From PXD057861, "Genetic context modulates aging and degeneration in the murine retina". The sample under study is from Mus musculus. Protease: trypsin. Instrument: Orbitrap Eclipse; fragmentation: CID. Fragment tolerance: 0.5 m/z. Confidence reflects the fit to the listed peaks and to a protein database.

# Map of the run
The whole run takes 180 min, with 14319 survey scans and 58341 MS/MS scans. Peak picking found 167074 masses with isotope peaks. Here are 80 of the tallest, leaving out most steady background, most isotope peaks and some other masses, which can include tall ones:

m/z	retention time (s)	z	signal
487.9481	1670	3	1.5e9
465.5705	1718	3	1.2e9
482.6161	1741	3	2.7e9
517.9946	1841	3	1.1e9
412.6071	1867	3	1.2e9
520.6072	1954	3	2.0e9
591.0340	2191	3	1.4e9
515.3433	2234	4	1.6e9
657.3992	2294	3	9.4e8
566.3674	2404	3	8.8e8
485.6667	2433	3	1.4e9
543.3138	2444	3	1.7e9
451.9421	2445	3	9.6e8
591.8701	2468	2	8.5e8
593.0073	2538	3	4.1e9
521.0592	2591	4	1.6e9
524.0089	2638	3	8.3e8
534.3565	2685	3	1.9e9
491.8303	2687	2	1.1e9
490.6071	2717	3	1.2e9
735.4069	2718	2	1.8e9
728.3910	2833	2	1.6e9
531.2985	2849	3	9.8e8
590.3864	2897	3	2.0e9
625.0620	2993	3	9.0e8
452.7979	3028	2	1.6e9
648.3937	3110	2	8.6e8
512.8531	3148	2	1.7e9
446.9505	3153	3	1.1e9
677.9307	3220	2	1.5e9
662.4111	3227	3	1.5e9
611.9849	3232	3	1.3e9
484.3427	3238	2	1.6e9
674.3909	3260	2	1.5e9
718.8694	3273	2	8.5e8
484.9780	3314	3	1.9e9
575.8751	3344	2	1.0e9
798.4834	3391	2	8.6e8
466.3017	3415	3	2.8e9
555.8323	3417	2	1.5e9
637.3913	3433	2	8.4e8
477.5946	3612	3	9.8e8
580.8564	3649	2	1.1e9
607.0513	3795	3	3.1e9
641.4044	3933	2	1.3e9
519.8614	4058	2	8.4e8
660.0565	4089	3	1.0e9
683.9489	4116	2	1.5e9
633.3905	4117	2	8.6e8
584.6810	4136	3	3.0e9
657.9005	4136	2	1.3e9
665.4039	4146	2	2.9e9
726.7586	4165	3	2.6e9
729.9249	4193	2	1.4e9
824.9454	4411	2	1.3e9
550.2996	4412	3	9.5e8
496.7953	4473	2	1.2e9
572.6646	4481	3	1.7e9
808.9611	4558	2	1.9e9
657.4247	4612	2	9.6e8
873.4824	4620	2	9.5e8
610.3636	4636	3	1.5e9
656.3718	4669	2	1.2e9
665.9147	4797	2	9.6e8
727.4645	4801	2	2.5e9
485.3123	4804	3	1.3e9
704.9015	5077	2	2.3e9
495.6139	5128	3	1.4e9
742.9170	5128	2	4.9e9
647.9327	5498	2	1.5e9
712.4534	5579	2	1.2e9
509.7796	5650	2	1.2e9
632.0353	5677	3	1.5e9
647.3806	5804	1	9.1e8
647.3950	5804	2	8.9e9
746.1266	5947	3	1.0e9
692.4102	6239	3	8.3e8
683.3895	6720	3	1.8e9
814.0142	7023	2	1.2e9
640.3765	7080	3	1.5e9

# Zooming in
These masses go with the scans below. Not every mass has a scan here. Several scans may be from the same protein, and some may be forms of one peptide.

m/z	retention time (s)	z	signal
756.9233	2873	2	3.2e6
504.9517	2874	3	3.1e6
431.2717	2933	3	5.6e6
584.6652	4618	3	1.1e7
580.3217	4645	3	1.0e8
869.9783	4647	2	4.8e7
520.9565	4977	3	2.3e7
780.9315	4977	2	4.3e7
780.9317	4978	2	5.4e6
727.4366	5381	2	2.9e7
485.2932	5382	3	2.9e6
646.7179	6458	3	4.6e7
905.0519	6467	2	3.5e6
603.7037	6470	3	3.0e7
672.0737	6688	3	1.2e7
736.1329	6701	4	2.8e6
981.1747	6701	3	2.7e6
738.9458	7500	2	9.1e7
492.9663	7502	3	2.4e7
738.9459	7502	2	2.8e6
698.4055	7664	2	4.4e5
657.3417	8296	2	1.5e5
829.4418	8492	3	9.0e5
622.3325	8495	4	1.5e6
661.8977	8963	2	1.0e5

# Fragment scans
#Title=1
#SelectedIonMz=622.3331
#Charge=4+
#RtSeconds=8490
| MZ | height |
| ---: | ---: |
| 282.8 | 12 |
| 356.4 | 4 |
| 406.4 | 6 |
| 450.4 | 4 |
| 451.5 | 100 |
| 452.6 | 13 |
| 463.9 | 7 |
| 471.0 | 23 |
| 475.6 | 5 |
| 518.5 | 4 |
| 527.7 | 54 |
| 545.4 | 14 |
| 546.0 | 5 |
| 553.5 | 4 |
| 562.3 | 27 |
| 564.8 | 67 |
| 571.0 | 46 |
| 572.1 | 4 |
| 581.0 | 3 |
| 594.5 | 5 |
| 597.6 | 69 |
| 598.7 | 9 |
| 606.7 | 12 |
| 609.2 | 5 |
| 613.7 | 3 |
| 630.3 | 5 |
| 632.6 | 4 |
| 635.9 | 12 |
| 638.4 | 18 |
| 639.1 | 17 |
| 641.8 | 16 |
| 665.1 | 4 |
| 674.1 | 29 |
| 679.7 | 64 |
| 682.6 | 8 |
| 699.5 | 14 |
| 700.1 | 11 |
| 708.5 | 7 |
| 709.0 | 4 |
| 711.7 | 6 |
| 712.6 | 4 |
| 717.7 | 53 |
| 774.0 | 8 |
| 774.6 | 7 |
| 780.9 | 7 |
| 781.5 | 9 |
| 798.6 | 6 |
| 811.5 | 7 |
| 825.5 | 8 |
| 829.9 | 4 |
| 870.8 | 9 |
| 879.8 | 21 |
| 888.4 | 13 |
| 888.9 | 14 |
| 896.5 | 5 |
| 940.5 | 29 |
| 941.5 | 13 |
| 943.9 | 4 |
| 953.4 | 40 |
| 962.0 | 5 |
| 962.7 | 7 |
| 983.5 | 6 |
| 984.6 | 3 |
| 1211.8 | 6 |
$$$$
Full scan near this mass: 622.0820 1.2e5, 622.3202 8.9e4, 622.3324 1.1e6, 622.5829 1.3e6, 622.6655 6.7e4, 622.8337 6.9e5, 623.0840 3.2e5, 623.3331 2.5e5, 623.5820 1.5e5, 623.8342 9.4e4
Identified fragments: 451.5: y1 | 597.6: b8-H2O^2+ | 564.8: y2 | 527.7: b6^2+ | 717.7: y9^2+ | 571.0: b7^2+ | 953.4: b13-H2O^2+ | 674.1: y8^2+ | 940.5: b5 | 562.3: b7-H2O^2+ | 471.0: b5^2+ | 879.8: b12-H2O^2+ | 638.4: y7^2+ | 545.4: y6^2+ | 699.5: b9^2+ | 941.5: b5 isotope | 282.8: y2^2+ | 606.7: b8^2+ | 682.6: b3 | 811.5: b4 | 798.6: y4 | 1211.8: b8 | 711.7: y3 | 356.4: y3^2+ | 553.5: b2
Interpretation: (+304.21)-FTEEELSAWYQSFLK(+304.21) [near certain, 99%]
From: Recoverin (Rcvrn, P34057)

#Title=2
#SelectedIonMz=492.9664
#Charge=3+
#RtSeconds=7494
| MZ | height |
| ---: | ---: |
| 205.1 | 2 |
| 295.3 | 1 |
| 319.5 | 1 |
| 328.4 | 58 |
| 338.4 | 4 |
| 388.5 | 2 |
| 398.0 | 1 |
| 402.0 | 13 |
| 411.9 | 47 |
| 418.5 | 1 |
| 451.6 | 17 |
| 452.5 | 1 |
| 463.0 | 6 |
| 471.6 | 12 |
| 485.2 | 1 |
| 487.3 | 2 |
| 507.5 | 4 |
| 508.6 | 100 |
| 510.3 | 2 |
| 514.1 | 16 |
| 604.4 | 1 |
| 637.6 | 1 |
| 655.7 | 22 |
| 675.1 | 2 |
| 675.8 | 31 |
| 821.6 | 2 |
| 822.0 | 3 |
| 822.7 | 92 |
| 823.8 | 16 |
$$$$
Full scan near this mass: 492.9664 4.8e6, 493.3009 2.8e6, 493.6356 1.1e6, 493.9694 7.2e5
Identified fragments: 508.6: y2 | 822.7: b4 | 328.4: y3^2+ | 411.9: b4^2+ | 675.8: b3 | 655.7: y3 | 451.6: y1 | 514.1: b6^2+ | 823.8: b4 isotope | 402.0: y4^2+ | 338.4: b3^2+ | 452.5: y1 isotope
Interpretation: (+304.21)-IWAFFGK(+304.21) [near certain, 99%]
From: Recoverin (Rcvrn, P34057)

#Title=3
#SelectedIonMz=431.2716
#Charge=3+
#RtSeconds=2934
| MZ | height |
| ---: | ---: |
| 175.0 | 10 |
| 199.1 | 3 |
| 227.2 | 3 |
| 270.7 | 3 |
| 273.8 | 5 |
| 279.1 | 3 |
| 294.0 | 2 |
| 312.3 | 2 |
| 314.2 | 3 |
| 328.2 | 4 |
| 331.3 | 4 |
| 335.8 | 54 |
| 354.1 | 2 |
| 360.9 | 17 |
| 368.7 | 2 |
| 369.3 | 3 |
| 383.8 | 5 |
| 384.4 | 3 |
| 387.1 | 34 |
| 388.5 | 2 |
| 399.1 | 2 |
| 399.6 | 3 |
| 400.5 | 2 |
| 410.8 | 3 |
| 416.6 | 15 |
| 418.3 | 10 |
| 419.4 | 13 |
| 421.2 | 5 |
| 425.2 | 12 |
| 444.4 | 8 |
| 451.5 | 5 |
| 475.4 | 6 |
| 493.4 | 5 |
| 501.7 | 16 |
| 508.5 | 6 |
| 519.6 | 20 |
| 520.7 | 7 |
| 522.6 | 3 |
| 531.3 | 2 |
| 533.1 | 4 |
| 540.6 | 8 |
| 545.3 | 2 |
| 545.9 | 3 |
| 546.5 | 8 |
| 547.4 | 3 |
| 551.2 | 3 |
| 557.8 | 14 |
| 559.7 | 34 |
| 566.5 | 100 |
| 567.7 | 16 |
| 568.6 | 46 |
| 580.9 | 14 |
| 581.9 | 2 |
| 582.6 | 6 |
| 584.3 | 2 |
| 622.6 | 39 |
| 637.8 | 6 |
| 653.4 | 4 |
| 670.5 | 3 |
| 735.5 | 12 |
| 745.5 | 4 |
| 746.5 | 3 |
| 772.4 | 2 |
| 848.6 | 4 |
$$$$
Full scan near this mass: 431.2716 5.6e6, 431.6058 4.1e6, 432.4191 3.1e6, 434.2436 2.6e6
Identified fragments: 335.8: y5^2+ | 622.6: b2 | 559.7: b6^2+ | 735.5: b3 | 425.2: b4^2+ | 175.0: y1 | 444.4: y3 | 331.3: y2 | 848.6: b4 | 670.5: y5
Interpretation: (+304.21)-MWLLLRR [very likely, 95%]
From: Twinkle mtDNA helicase (Twnk, Q8CIW5)

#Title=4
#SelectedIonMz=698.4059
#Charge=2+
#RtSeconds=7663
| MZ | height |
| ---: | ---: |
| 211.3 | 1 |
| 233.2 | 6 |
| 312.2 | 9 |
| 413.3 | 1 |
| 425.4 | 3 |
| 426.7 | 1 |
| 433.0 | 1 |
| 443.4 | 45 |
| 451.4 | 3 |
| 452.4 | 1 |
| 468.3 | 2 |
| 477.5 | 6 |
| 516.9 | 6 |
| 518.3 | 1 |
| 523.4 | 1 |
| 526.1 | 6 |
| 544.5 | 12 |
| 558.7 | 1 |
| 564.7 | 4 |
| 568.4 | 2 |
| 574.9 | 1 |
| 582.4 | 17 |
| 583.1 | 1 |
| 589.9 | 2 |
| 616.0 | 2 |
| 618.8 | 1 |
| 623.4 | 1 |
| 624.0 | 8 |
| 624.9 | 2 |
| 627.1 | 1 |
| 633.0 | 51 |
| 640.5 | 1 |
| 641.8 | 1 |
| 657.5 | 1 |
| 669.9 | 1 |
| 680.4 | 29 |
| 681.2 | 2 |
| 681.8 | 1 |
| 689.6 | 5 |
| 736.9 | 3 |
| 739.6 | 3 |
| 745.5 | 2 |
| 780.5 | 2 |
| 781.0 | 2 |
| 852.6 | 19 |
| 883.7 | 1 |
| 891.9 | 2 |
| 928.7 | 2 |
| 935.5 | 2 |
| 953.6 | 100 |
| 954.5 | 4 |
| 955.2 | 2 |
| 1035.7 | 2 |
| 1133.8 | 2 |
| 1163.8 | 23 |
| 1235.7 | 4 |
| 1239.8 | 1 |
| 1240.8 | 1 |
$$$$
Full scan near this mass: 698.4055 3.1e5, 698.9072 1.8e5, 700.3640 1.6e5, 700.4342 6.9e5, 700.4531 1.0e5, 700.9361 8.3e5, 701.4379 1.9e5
Identified fragments: 953.6: b6 | 443.4: y4 | 1163.8: b8 | 852.6: b5 | 582.4: a3 | 544.5: y5 | 233.2: y2 | 689.6: precursor-H2O^2+ | 954.5: b6 isotope | 425.4: y4-H2O | 739.6: b4
Interpretation: (+304.21)-FASEITPITI [near certain, 99%]
From: Acetyl-CoA acetyltransferase, mitochondrial (Acat1, Q8QZT1)

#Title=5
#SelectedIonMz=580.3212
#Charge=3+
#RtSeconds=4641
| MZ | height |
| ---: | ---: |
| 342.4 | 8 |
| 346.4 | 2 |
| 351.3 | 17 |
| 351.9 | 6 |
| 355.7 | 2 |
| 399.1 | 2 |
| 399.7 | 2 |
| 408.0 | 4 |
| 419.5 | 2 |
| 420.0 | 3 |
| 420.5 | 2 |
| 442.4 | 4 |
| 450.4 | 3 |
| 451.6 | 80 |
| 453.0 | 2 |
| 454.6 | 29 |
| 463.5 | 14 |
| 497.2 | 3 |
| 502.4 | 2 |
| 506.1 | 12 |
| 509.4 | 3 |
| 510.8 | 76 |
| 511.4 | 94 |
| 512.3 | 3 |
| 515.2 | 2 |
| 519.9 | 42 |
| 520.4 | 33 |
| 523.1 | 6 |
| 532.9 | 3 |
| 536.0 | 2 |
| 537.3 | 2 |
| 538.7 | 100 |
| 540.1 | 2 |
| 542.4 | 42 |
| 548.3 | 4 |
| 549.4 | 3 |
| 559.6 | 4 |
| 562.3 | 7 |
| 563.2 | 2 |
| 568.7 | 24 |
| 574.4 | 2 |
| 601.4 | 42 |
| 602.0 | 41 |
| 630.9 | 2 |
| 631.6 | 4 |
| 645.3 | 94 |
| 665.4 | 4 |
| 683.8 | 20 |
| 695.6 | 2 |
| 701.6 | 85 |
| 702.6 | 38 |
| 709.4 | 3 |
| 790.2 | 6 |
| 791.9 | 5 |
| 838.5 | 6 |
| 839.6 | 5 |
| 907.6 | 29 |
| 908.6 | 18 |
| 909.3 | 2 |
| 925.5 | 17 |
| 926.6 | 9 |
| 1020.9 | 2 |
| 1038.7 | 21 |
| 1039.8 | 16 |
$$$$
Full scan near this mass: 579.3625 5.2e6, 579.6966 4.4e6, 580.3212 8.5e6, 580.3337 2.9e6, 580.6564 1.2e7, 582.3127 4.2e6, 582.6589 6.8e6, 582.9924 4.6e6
Identified fragments: 645.3: b8^2+ | 701.6: y3 | 451.6: y5^2+ | 510.8: b6-H2O^2+ | 601.4: b7^2+ | 519.9: b6^2+ | 702.6: y3 isotope | 454.6: b5-H2O^2+ | 907.6: b5-H2O | 1038.7: b6 | 908.6: b5-H2O isotope | 351.3: y3^2+ | 925.5: b5 | 1039.8: b6 isotope | 463.5: b5^2+ | 926.6: b5 isotope | 562.3: b2 | 838.5: b4 | 408.0: y4^2+ | 420.0: b4^2+ | 709.4: b3 | 563.2: b2 isotope
Interpretation: (+304.21)-QEFESIYSK(+304.21) [near certain, 99%]
From: Recoverin (Rcvrn, P34057)

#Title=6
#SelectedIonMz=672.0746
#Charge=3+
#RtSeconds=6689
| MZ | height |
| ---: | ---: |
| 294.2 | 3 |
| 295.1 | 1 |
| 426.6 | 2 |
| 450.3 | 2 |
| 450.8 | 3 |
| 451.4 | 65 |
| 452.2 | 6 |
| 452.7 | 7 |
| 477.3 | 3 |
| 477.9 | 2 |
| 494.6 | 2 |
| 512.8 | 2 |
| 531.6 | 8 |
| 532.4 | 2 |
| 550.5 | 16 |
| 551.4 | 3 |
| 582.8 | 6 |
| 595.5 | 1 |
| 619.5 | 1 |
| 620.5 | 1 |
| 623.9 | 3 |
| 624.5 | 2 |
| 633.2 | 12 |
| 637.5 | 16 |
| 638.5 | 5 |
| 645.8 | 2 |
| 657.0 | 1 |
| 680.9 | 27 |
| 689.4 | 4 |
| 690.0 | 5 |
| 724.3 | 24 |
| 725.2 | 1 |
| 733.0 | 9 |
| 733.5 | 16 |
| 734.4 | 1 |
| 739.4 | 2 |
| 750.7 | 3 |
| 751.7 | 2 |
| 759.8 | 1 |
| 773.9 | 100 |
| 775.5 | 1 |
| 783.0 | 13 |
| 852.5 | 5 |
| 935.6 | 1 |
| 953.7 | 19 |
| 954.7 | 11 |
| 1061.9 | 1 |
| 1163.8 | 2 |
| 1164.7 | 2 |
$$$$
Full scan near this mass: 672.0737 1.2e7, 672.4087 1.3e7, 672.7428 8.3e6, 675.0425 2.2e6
Against scan 4, this peptide measures about 618.40 Da heavier. The peaks in common include scan 4's b5, b6 and b8.
Identified fragments: 773.9: b12-H2O^2+ | 451.4: y1 | 680.9: b10-H2O^2+ or b10-NH3^2+ | 724.3: b11-H2O^2+ | 953.7: b6 | 637.5: y3 | 550.5: y2 | 633.2: b9^2+ | 954.7: b6 isotope | 733.0: b11^2+ | 531.6: y7^2+ | 852.5: b5 | 551.4: y2 isotope | 477.3: b6^2+ | 623.9: b9-H2O^2+ | 750.7: y4 | 1163.8: b8 | 426.6: y5^2+
Interpretation: (+304.21)-FASEITPITISVK(+304.21) [near certain, 99%]
From: Acetyl-CoA acetyltransferase, mitochondrial (Acat1, Q8QZT1)

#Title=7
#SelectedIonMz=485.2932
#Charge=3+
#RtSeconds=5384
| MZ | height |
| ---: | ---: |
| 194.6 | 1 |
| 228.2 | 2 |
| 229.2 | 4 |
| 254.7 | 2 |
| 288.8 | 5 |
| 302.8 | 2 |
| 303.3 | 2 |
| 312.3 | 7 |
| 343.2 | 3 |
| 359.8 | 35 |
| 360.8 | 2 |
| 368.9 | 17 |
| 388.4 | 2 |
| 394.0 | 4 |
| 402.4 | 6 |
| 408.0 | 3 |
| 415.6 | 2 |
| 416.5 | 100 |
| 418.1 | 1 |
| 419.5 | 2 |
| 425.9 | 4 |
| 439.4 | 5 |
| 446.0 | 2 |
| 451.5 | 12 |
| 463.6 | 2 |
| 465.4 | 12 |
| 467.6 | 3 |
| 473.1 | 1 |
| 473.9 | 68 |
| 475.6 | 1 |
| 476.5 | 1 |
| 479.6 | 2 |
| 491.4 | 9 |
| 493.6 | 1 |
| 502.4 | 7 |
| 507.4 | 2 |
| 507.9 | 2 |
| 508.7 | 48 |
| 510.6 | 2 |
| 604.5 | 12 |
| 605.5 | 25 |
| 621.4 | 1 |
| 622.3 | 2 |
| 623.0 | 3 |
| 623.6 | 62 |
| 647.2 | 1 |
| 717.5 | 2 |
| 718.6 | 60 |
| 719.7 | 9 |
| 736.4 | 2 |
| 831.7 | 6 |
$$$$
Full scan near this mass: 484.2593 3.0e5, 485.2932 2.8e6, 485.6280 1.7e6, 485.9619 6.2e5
Identified fragments: 416.5: b4^2+ | 473.9: b5^2+ | 623.6: y3 | 718.6: b3 | 508.7: y2 | 359.8: b3^2+ or y4-H2O^2+ | 605.5: y3-H2O | 368.9: y4^2+ | 604.5: b2 | 451.5: y1 | 719.7: b3 isotope | 491.4: b1 | 502.4: b6^2+ | 312.3: y3^2+ | 831.7: b4 | 425.9: y5^2+ | 736.4: y4
Interpretation: (+304.21)-WINIDGK(+304.21) [near certain, 99%]
From: Regulator of G-protein signaling 9 (Rgs9, O54828)

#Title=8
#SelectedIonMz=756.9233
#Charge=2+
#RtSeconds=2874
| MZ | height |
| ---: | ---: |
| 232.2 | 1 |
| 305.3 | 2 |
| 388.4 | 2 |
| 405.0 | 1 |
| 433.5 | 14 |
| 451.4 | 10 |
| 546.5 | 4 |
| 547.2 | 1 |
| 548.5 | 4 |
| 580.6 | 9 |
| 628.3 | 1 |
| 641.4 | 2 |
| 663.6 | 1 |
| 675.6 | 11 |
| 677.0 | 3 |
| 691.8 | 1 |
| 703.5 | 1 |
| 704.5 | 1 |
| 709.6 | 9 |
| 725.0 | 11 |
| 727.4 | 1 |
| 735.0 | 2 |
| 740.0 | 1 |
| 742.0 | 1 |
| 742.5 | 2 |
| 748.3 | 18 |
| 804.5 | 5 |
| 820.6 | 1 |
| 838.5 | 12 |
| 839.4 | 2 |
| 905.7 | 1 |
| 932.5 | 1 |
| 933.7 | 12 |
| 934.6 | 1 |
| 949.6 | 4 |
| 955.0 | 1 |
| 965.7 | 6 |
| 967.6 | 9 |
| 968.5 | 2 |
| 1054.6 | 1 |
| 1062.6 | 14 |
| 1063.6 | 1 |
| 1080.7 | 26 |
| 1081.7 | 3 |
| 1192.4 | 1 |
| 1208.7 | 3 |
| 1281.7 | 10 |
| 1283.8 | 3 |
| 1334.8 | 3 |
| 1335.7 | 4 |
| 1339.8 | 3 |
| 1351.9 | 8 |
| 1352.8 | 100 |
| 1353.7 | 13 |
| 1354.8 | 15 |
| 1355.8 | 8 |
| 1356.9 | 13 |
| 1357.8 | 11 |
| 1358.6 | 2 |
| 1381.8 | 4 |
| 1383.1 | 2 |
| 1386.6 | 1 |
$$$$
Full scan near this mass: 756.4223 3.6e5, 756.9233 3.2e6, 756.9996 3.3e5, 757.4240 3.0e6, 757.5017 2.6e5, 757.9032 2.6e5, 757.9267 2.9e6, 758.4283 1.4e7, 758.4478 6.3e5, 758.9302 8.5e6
Identified fragments: 1080.7: y6 | 748.3: precursor-H2O^2+ | 433.5: b1 or y1-H2O | 1062.6: b6 | 933.7: b5 | 838.5: y4 | 675.6: b3 | 451.4: y1 | 967.6: y5 | 580.6: y2 | 709.6: y3 | 804.5: b4 | 546.5: b2 | 949.6: y5-H2O | 1081.7: y6 isotope | 968.5: y5 isotope | 839.4: y4 isotope | 934.6: b5 isotope
Interpretation: (+304.21)-QLEEEEK(+304.21) [near certain, 99%]
From: Regulator of G-protein signaling 9 (Rgs9, O54828) (or a close relative)

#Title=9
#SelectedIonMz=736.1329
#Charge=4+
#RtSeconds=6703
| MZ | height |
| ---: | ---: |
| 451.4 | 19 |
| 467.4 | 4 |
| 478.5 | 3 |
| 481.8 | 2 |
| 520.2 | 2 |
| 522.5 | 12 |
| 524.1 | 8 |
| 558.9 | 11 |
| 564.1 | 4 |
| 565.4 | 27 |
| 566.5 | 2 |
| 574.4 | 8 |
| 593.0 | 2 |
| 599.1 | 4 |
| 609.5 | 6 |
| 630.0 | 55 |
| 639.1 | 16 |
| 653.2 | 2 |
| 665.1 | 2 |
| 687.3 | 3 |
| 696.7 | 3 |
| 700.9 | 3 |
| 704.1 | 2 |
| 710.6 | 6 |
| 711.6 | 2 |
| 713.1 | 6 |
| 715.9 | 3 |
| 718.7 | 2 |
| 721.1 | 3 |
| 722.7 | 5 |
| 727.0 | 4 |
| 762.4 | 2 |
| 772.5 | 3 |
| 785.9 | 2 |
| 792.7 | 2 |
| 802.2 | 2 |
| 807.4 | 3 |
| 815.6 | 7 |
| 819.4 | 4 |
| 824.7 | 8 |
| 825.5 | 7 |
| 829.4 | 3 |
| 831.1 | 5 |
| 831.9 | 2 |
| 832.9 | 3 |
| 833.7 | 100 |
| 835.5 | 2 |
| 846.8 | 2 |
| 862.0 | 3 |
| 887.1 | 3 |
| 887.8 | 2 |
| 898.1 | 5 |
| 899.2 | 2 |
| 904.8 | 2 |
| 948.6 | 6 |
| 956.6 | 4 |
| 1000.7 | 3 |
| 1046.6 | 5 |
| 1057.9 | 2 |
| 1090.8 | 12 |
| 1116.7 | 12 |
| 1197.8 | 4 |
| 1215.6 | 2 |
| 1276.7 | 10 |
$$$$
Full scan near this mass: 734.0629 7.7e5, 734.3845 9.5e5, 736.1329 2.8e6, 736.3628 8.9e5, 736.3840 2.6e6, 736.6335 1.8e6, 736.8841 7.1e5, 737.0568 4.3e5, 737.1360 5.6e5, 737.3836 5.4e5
Identified fragments: 833.7: y15^2+ | 630.0: b8-H2O^2+ | 451.4: y1 | 639.1: b8^2+ | 522.5: y2 | 1116.7: b19^2+ | 1276.7: b8 | 574.4: b7^2+ | 609.5: y3 | 948.6: y17^2+ | 710.6: y4 | 713.1: y12^2+ | 1046.6: b6 | 898.1: y16^2+ | 711.6: y4 isotope
Interpretation: (+304.21)-FASYC(+57.02)LTEPGSGSDAASLLTSAK(+304.21) [very likely, 90%]
From: Isobutyryl-CoA dehydrogenase, mitochondrial (Acad8, Q9D7B6)

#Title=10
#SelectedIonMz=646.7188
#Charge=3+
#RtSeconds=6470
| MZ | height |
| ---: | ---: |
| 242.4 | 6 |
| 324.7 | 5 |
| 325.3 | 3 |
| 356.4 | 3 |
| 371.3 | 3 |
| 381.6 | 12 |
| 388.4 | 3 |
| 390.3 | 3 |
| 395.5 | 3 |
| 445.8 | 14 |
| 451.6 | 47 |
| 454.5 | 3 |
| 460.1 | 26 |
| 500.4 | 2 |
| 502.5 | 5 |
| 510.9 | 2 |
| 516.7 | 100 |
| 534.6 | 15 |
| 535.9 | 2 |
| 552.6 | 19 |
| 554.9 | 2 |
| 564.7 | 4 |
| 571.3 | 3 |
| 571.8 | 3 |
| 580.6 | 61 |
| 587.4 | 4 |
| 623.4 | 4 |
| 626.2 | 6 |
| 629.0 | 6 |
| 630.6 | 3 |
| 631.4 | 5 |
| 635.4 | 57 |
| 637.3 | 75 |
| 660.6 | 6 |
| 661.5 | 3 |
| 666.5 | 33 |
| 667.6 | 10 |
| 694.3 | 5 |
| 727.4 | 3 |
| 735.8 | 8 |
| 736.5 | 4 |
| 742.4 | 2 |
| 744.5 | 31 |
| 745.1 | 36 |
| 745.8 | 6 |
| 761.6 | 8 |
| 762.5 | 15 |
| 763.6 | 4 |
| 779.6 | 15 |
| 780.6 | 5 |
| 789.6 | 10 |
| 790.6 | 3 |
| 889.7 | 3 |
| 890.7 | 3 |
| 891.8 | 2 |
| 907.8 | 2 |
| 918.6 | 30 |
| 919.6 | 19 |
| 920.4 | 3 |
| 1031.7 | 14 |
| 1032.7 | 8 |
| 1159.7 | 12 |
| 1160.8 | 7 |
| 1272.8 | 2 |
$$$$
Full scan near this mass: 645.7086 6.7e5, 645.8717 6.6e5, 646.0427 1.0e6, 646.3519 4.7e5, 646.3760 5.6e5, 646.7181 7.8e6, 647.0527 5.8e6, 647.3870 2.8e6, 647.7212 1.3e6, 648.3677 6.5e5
Identified fragments: 516.7: b6^2+ | 637.3: b8^2+ | 580.6: b7^2+ | 451.6: y1 | 666.5: y3 | 744.5: b10^2+ | 918.6: b5 | 460.1: b5^2+ | 919.6: b5 isotope | 552.6: y2 | 779.6: y4 | 762.5: y4-NH3 | 1031.7: b6 | 1159.7: b7 | 789.6: b4 | 667.6: y3 isotope | 735.8: b10-H2O^2+ | 1032.7: b6 isotope | 761.6: y4-H2O or a4 | 1160.8: b7 isotope | 660.6: b3 | 780.6: y4 isotope | 763.6: y4-NH3 isotope | 661.5: b3 isotope | 790.6: b4 isotope | 889.7: y5-H2O | 454.5: y5^2+ | 510.9: y6^2+ | 1272.8: b8 | 907.8: y5
Interpretation: (+304.21)-EILEELQLNTK(+304.21) [near certain, 99%]
From: Recoverin (Rcvrn, P34057)

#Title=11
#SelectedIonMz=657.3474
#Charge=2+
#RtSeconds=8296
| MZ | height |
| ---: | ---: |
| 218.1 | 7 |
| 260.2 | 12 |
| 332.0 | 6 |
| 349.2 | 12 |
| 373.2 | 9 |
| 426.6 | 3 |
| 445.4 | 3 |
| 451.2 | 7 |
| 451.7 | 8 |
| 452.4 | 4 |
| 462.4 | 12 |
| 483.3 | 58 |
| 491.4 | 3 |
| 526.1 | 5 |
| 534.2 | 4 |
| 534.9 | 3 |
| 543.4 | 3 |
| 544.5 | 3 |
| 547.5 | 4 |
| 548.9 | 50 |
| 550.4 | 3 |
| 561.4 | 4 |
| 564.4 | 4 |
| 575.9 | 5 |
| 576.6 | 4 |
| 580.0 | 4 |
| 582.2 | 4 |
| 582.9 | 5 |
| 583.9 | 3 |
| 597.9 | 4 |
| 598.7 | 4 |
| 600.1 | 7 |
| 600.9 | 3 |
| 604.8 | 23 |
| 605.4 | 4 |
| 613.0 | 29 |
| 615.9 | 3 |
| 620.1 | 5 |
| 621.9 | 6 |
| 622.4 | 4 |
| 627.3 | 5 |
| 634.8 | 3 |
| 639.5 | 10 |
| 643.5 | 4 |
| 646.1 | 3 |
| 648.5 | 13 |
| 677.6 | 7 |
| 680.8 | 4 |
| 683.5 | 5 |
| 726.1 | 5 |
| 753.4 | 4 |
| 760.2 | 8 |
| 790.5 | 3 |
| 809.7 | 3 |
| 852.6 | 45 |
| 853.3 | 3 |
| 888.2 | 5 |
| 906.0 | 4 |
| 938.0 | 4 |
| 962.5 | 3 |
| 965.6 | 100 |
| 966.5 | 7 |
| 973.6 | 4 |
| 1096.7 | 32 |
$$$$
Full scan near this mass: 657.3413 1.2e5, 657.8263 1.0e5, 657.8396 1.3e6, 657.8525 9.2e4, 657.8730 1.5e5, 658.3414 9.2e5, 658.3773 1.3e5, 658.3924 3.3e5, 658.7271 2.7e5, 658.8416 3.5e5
Identified fragments: 965.6: b5 | 852.6: b4 | 1096.7: b6 | 648.5: precursor-H2O^2+ | 462.4: y4 | 349.2: y3 | 218.1: y2 | 966.5: b5 isotope | 753.4: b3 | 561.4: y5 | 491.4: b1 | 543.4: y5-H2O
Interpretation: (+304.21)-WDFVIMQA [near certain, 99%]
From: Regulator of G-protein signaling 9 (Rgs9, O54828)

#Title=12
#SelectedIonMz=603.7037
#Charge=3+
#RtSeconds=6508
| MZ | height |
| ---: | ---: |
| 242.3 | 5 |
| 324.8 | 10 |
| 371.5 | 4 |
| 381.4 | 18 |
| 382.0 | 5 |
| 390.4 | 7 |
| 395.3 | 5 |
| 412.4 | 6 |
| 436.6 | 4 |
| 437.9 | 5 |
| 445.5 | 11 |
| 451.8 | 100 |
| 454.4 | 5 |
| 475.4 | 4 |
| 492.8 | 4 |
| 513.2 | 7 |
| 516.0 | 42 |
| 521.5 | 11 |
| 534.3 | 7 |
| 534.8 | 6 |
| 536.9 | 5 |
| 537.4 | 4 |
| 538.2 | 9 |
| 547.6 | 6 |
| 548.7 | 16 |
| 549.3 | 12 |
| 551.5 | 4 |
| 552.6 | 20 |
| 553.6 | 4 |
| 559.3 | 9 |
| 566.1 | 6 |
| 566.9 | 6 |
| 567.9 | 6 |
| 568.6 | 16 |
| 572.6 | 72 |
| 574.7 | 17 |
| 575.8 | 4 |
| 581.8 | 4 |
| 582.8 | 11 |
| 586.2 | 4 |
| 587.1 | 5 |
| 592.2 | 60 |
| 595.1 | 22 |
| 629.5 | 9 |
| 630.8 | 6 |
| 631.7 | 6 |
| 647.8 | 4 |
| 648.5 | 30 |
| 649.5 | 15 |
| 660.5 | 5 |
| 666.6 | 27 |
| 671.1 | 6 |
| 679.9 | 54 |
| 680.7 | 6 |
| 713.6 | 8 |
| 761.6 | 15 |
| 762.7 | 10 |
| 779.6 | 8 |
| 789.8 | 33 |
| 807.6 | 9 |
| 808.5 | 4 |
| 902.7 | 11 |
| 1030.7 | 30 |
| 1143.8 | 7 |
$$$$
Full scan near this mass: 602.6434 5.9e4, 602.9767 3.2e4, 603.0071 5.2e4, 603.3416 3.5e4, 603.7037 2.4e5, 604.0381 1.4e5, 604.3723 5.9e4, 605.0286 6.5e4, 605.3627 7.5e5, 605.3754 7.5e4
Against scan 10, this peptide measures about 129.05 Da lighter. Shared peaks include that scan's y2, y3, y4 and y5^2+. Moved by the same mass, divided by the ion's charge: that scan's b4 to 660.5 (b3 here), b5 to 789.8 (b4 here), b6 to 902.7 (b5 here), b6^2+ to 451.8 (b5^2+ here), b7 to 1030.7 (b6 here).
Identified fragments: 451.8: b5^2+ | 572.6: b7^2+ | 679.9: b9^2+ | 516.0: b6^2+ | 789.8: b4 | 648.5: y3-H2O | 1030.7: b6 | 666.6: y3 | 552.6: y2 | 649.5: y3-H2O isotope | 761.6: y4-H2O or a4 | 902.7: b5 | 445.5: y5-H2O^2+ | 629.5: b8^2+ | 779.6: y4 | 1143.8: b7 | 660.5: b3 | 454.4: y5^2+ | 553.6: y2 isotope
Interpretation: (+304.21)-ILEELQLNTK(+304.21) [near certain, 99%]
From: Recoverin (Rcvrn, P34057)

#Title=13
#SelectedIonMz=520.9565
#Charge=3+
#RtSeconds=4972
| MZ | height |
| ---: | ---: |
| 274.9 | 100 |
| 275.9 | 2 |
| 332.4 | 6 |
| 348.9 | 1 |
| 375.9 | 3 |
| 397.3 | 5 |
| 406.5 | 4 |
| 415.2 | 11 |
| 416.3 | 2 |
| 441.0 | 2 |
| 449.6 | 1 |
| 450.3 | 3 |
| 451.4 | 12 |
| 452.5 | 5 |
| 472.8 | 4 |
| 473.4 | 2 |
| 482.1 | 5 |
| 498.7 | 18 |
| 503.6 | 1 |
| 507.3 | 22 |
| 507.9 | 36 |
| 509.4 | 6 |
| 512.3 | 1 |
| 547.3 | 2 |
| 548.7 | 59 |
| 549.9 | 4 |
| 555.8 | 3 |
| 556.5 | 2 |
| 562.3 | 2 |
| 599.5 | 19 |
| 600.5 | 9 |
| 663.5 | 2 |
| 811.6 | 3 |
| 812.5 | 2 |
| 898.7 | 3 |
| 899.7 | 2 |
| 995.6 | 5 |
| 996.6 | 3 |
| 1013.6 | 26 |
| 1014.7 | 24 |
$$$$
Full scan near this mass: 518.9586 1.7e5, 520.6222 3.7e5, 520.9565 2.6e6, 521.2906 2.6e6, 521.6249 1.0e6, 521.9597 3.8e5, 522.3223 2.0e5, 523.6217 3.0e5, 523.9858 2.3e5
Identified fragments: 274.9: y2^2+ | 548.7: y2 | 1013.6: b6 | 507.3: b6^2+ | 599.5: b2 | 498.7: b6-H2O^2+ | 451.4: y1 | 600.5: b2 isotope | 332.4: y3^2+ | 482.1: y6^2+ | 397.3: b4-H2O^2+ | 995.6: b6-H2O | 472.8: y6-H2O^2+ | 406.5: b4^2+ | 996.6: b6-H2O isotope | 375.9: y4^2+ | 811.6: b4 | 898.7: b5 | 899.7: b5 isotope | 812.5: b4 isotope | 663.5: y3
Interpretation: (+304.21)-FFPDSDPK(+304.21) [near certain, 99%]
From: Recoverin (Rcvrn, P34057)

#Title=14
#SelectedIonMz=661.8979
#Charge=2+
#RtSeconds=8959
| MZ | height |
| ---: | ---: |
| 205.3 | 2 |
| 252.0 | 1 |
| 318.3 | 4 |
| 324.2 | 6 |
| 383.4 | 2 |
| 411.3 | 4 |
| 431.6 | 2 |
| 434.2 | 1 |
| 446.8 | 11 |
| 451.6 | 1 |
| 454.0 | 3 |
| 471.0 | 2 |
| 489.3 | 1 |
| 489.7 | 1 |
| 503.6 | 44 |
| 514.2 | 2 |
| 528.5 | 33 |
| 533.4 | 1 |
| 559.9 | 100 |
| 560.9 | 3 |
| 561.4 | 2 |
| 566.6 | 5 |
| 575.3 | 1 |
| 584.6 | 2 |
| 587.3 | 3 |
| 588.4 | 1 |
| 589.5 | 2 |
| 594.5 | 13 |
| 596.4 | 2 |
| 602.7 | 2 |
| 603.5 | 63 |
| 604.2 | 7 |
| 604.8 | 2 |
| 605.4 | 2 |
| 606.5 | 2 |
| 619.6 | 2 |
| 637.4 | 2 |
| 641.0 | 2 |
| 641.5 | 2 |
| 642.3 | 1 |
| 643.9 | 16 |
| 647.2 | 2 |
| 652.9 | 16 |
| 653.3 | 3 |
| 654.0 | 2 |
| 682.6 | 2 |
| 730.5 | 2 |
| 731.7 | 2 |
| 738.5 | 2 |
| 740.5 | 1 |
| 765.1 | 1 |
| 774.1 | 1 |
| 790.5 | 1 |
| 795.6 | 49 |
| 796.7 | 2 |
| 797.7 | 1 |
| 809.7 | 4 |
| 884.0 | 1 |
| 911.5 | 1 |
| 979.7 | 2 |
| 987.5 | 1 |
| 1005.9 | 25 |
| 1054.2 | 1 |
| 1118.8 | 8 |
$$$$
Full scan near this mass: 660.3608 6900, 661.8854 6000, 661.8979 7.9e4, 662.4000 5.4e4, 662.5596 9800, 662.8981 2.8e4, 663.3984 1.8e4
Identified fragments: 795.6: b4 | 528.5: y5 | 1005.9: b6 | 652.9: precursor-H2O^2+ | 1118.8: b7 | 318.3: y3 | 641.5: y6 | 796.7: b4 isotope
Interpretation: (+304.21)-TEFLPLLSV [near certain, 99%]
From: Actin-related protein 2/3 complex subunit 1A (Arpc1a, Q9R0Q6)

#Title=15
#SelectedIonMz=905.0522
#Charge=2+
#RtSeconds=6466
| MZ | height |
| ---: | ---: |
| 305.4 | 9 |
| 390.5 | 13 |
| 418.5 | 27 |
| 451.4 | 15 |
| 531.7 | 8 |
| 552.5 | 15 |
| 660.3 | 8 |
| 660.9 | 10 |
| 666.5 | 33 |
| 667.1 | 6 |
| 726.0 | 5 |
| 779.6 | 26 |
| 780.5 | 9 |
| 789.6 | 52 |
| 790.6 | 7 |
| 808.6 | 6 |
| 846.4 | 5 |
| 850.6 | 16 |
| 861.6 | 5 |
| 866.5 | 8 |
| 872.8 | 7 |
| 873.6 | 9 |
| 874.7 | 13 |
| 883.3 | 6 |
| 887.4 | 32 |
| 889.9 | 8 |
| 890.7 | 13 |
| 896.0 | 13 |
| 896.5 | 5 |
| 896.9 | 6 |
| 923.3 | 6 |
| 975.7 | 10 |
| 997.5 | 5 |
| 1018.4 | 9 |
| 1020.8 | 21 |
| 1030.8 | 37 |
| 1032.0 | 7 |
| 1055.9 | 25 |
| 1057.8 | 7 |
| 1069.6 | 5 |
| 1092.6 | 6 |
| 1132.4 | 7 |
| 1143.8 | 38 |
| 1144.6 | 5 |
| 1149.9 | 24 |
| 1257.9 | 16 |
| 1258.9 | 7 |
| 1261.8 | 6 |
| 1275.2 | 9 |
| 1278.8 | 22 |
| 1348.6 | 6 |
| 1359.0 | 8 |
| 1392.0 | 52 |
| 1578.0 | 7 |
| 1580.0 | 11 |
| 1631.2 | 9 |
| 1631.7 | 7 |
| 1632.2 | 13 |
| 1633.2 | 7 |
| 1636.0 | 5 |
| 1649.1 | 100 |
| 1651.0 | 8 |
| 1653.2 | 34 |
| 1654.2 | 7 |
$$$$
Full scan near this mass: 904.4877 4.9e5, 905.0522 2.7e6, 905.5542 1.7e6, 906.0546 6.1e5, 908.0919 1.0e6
The same neutral mass as scan 12, at another charge. Recurring here: scan 12's b4, b6, b7, y2, y3 and y4.
Identified fragments: 789.6: b4 | 1392.0: y9 | 1143.8: b7 | 1030.8: b6 | 666.5: y3 | 418.5: b1 | 779.6: y4 | 1149.9: y7 | 1278.8: y8 | 1020.8: y6 | 1257.9: b8 | 552.5: y2 | 451.4: y1 | 890.7: y5-NH3 | 874.7: a5 | 896.0: precursor-H2O^2+ | 390.5: a1 | 780.5: y4 isotope | 1359.0: b9 | 531.7: b2 | 790.6: b4 isotope | 1258.9: b8 isotope | 1261.8: y8-NH3 | 1144.6: b7 isotope
Interpretation: (+304.21)-ILEELQLNTK(+304.21) [near certain, 99%]
From: Recoverin (Rcvrn, P34057)

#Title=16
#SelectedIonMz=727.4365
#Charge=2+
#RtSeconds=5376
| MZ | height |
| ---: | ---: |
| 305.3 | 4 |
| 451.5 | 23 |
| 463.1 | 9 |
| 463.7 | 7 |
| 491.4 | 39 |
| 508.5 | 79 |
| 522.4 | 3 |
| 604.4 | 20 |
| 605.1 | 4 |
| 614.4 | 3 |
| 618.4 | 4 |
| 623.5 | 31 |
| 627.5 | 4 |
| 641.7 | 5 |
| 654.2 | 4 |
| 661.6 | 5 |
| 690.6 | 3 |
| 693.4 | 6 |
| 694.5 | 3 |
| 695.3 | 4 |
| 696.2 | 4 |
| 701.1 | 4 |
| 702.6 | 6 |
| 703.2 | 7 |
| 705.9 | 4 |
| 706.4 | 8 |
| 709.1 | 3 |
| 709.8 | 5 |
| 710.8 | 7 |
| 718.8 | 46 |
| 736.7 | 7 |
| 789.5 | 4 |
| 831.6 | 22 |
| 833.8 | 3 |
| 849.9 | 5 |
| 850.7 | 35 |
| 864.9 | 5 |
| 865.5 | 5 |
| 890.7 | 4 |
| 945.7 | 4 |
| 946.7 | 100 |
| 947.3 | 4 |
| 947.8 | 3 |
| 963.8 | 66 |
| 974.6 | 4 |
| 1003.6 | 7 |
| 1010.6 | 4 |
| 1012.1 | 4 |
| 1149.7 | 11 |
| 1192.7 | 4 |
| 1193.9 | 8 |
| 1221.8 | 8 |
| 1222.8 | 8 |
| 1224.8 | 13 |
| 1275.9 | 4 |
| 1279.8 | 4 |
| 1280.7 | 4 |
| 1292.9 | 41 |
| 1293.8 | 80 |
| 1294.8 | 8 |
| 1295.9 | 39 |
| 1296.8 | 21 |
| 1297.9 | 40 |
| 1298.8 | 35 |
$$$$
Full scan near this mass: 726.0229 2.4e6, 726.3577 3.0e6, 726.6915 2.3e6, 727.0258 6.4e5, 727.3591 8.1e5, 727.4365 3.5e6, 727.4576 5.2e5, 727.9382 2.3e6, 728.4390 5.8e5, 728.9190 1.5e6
The same neutral mass as scan 7, in a different charge state and at about the same time. The peaks in common include scan 7's b1, b2, b4, y1, y2, y3 and y4.
Identified fragments: 946.7: b5 | 508.5: y2 | 963.8: y6 | 718.8: precursor-H2O^2+ | 491.4: b1 | 850.7: y5 | 623.5: y3 | 451.5: y1 | 831.6: b4 | 604.4: b2 | 736.7: y4 | 1003.6: b6 | 945.7: y6-H2O | 690.6: a3
Interpretation: (+304.21)-WINIDGK(+304.21) [near certain, 99%]
From: Regulator of G-protein signaling 9 (Rgs9, O54828)

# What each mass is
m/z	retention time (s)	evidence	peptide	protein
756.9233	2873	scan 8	(+304.21)-QLEEEEK(+304.21)	Rgs9 (or a close relative)
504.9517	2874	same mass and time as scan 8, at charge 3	(+304.21)-QLEEEEK(+304.21)	Rgs9 (or a close relative)
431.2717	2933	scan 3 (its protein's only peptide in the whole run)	(+304.21)-MWLLLRR	Twnk (rests on one peptide)
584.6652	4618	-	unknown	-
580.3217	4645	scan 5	(+304.21)-QEFESIYSK(+304.21)	Rcvrn
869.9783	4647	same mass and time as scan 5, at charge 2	(+304.21)-QEFESIYSK(+304.21)	Rcvrn
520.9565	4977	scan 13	(+304.21)-FFPDSDPK(+304.21)	Rcvrn
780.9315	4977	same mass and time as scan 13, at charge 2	(+304.21)-FFPDSDPK(+304.21)	Rcvrn
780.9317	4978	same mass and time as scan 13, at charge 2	(+304.21)-FFPDSDPK(+304.21)	Rcvrn
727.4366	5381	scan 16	(+304.21)-WINIDGK(+304.21)	Rgs9
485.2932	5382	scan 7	(+304.21)-WINIDGK(+304.21)	Rgs9
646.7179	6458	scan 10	(+304.21)-EILEELQLNTK(+304.21)	Rcvrn
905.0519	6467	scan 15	(+304.21)-ILEELQLNTK(+304.21)	Rcvrn
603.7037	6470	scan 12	(+304.21)-ILEELQLNTK(+304.21)	Rcvrn
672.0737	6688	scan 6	(+304.21)-FASEITPITISVK(+304.21)	Acat1
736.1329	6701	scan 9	(+304.21)-FASYC(+57.02)LTEPGSGSDAASLLTSAK(+304.21)	Acad8
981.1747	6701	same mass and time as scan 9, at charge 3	(+304.21)-FASYC(+57.02)LTEPGSGSDAASLLTSAK(+304.21)	Acad8
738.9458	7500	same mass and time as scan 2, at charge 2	(+304.21)-IWAFFGK(+304.21)	Rcvrn
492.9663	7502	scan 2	(+304.21)-IWAFFGK(+304.21)	Rcvrn
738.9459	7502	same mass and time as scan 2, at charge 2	(+304.21)-IWAFFGK(+304.21)	Rcvrn
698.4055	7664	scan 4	(+304.21)-FASEITPITI	Acat1
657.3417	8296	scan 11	(+304.21)-WDFVIMQA	Rgs9
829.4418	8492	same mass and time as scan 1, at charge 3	(+304.21)-FTEEELSAWYQSFLK(+304.21)	Rcvrn
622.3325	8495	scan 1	(+304.21)-FTEEELSAWYQSFLK(+304.21)	Rcvrn
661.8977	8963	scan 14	(+304.21)-TEFLPLLSV	Arpc1a

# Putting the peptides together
- Scans 1, 2, 5, 10, 12, 13 and 15: 6 peptides of Recoverin (Rcvrn, P34057). These scans cover residues 12-37, 47-63 and 155-161 of its 202 residues.
- Scans 4 and 6: 2 peptides of Acetyl-CoA acetyltransferase, mitochondrial (Acat1, Q8QZT1). These scans cover residues 228-240 of its 424 residues.
- Scans 7, 8, 11 and 16: 3 peptides of Regulator of G-protein signaling 9 (Rgs9, O54828). These scans cover residues 155-162, 362-368 and 448-454 of its 675 residues. 1 of the peptides could also come from a close relative.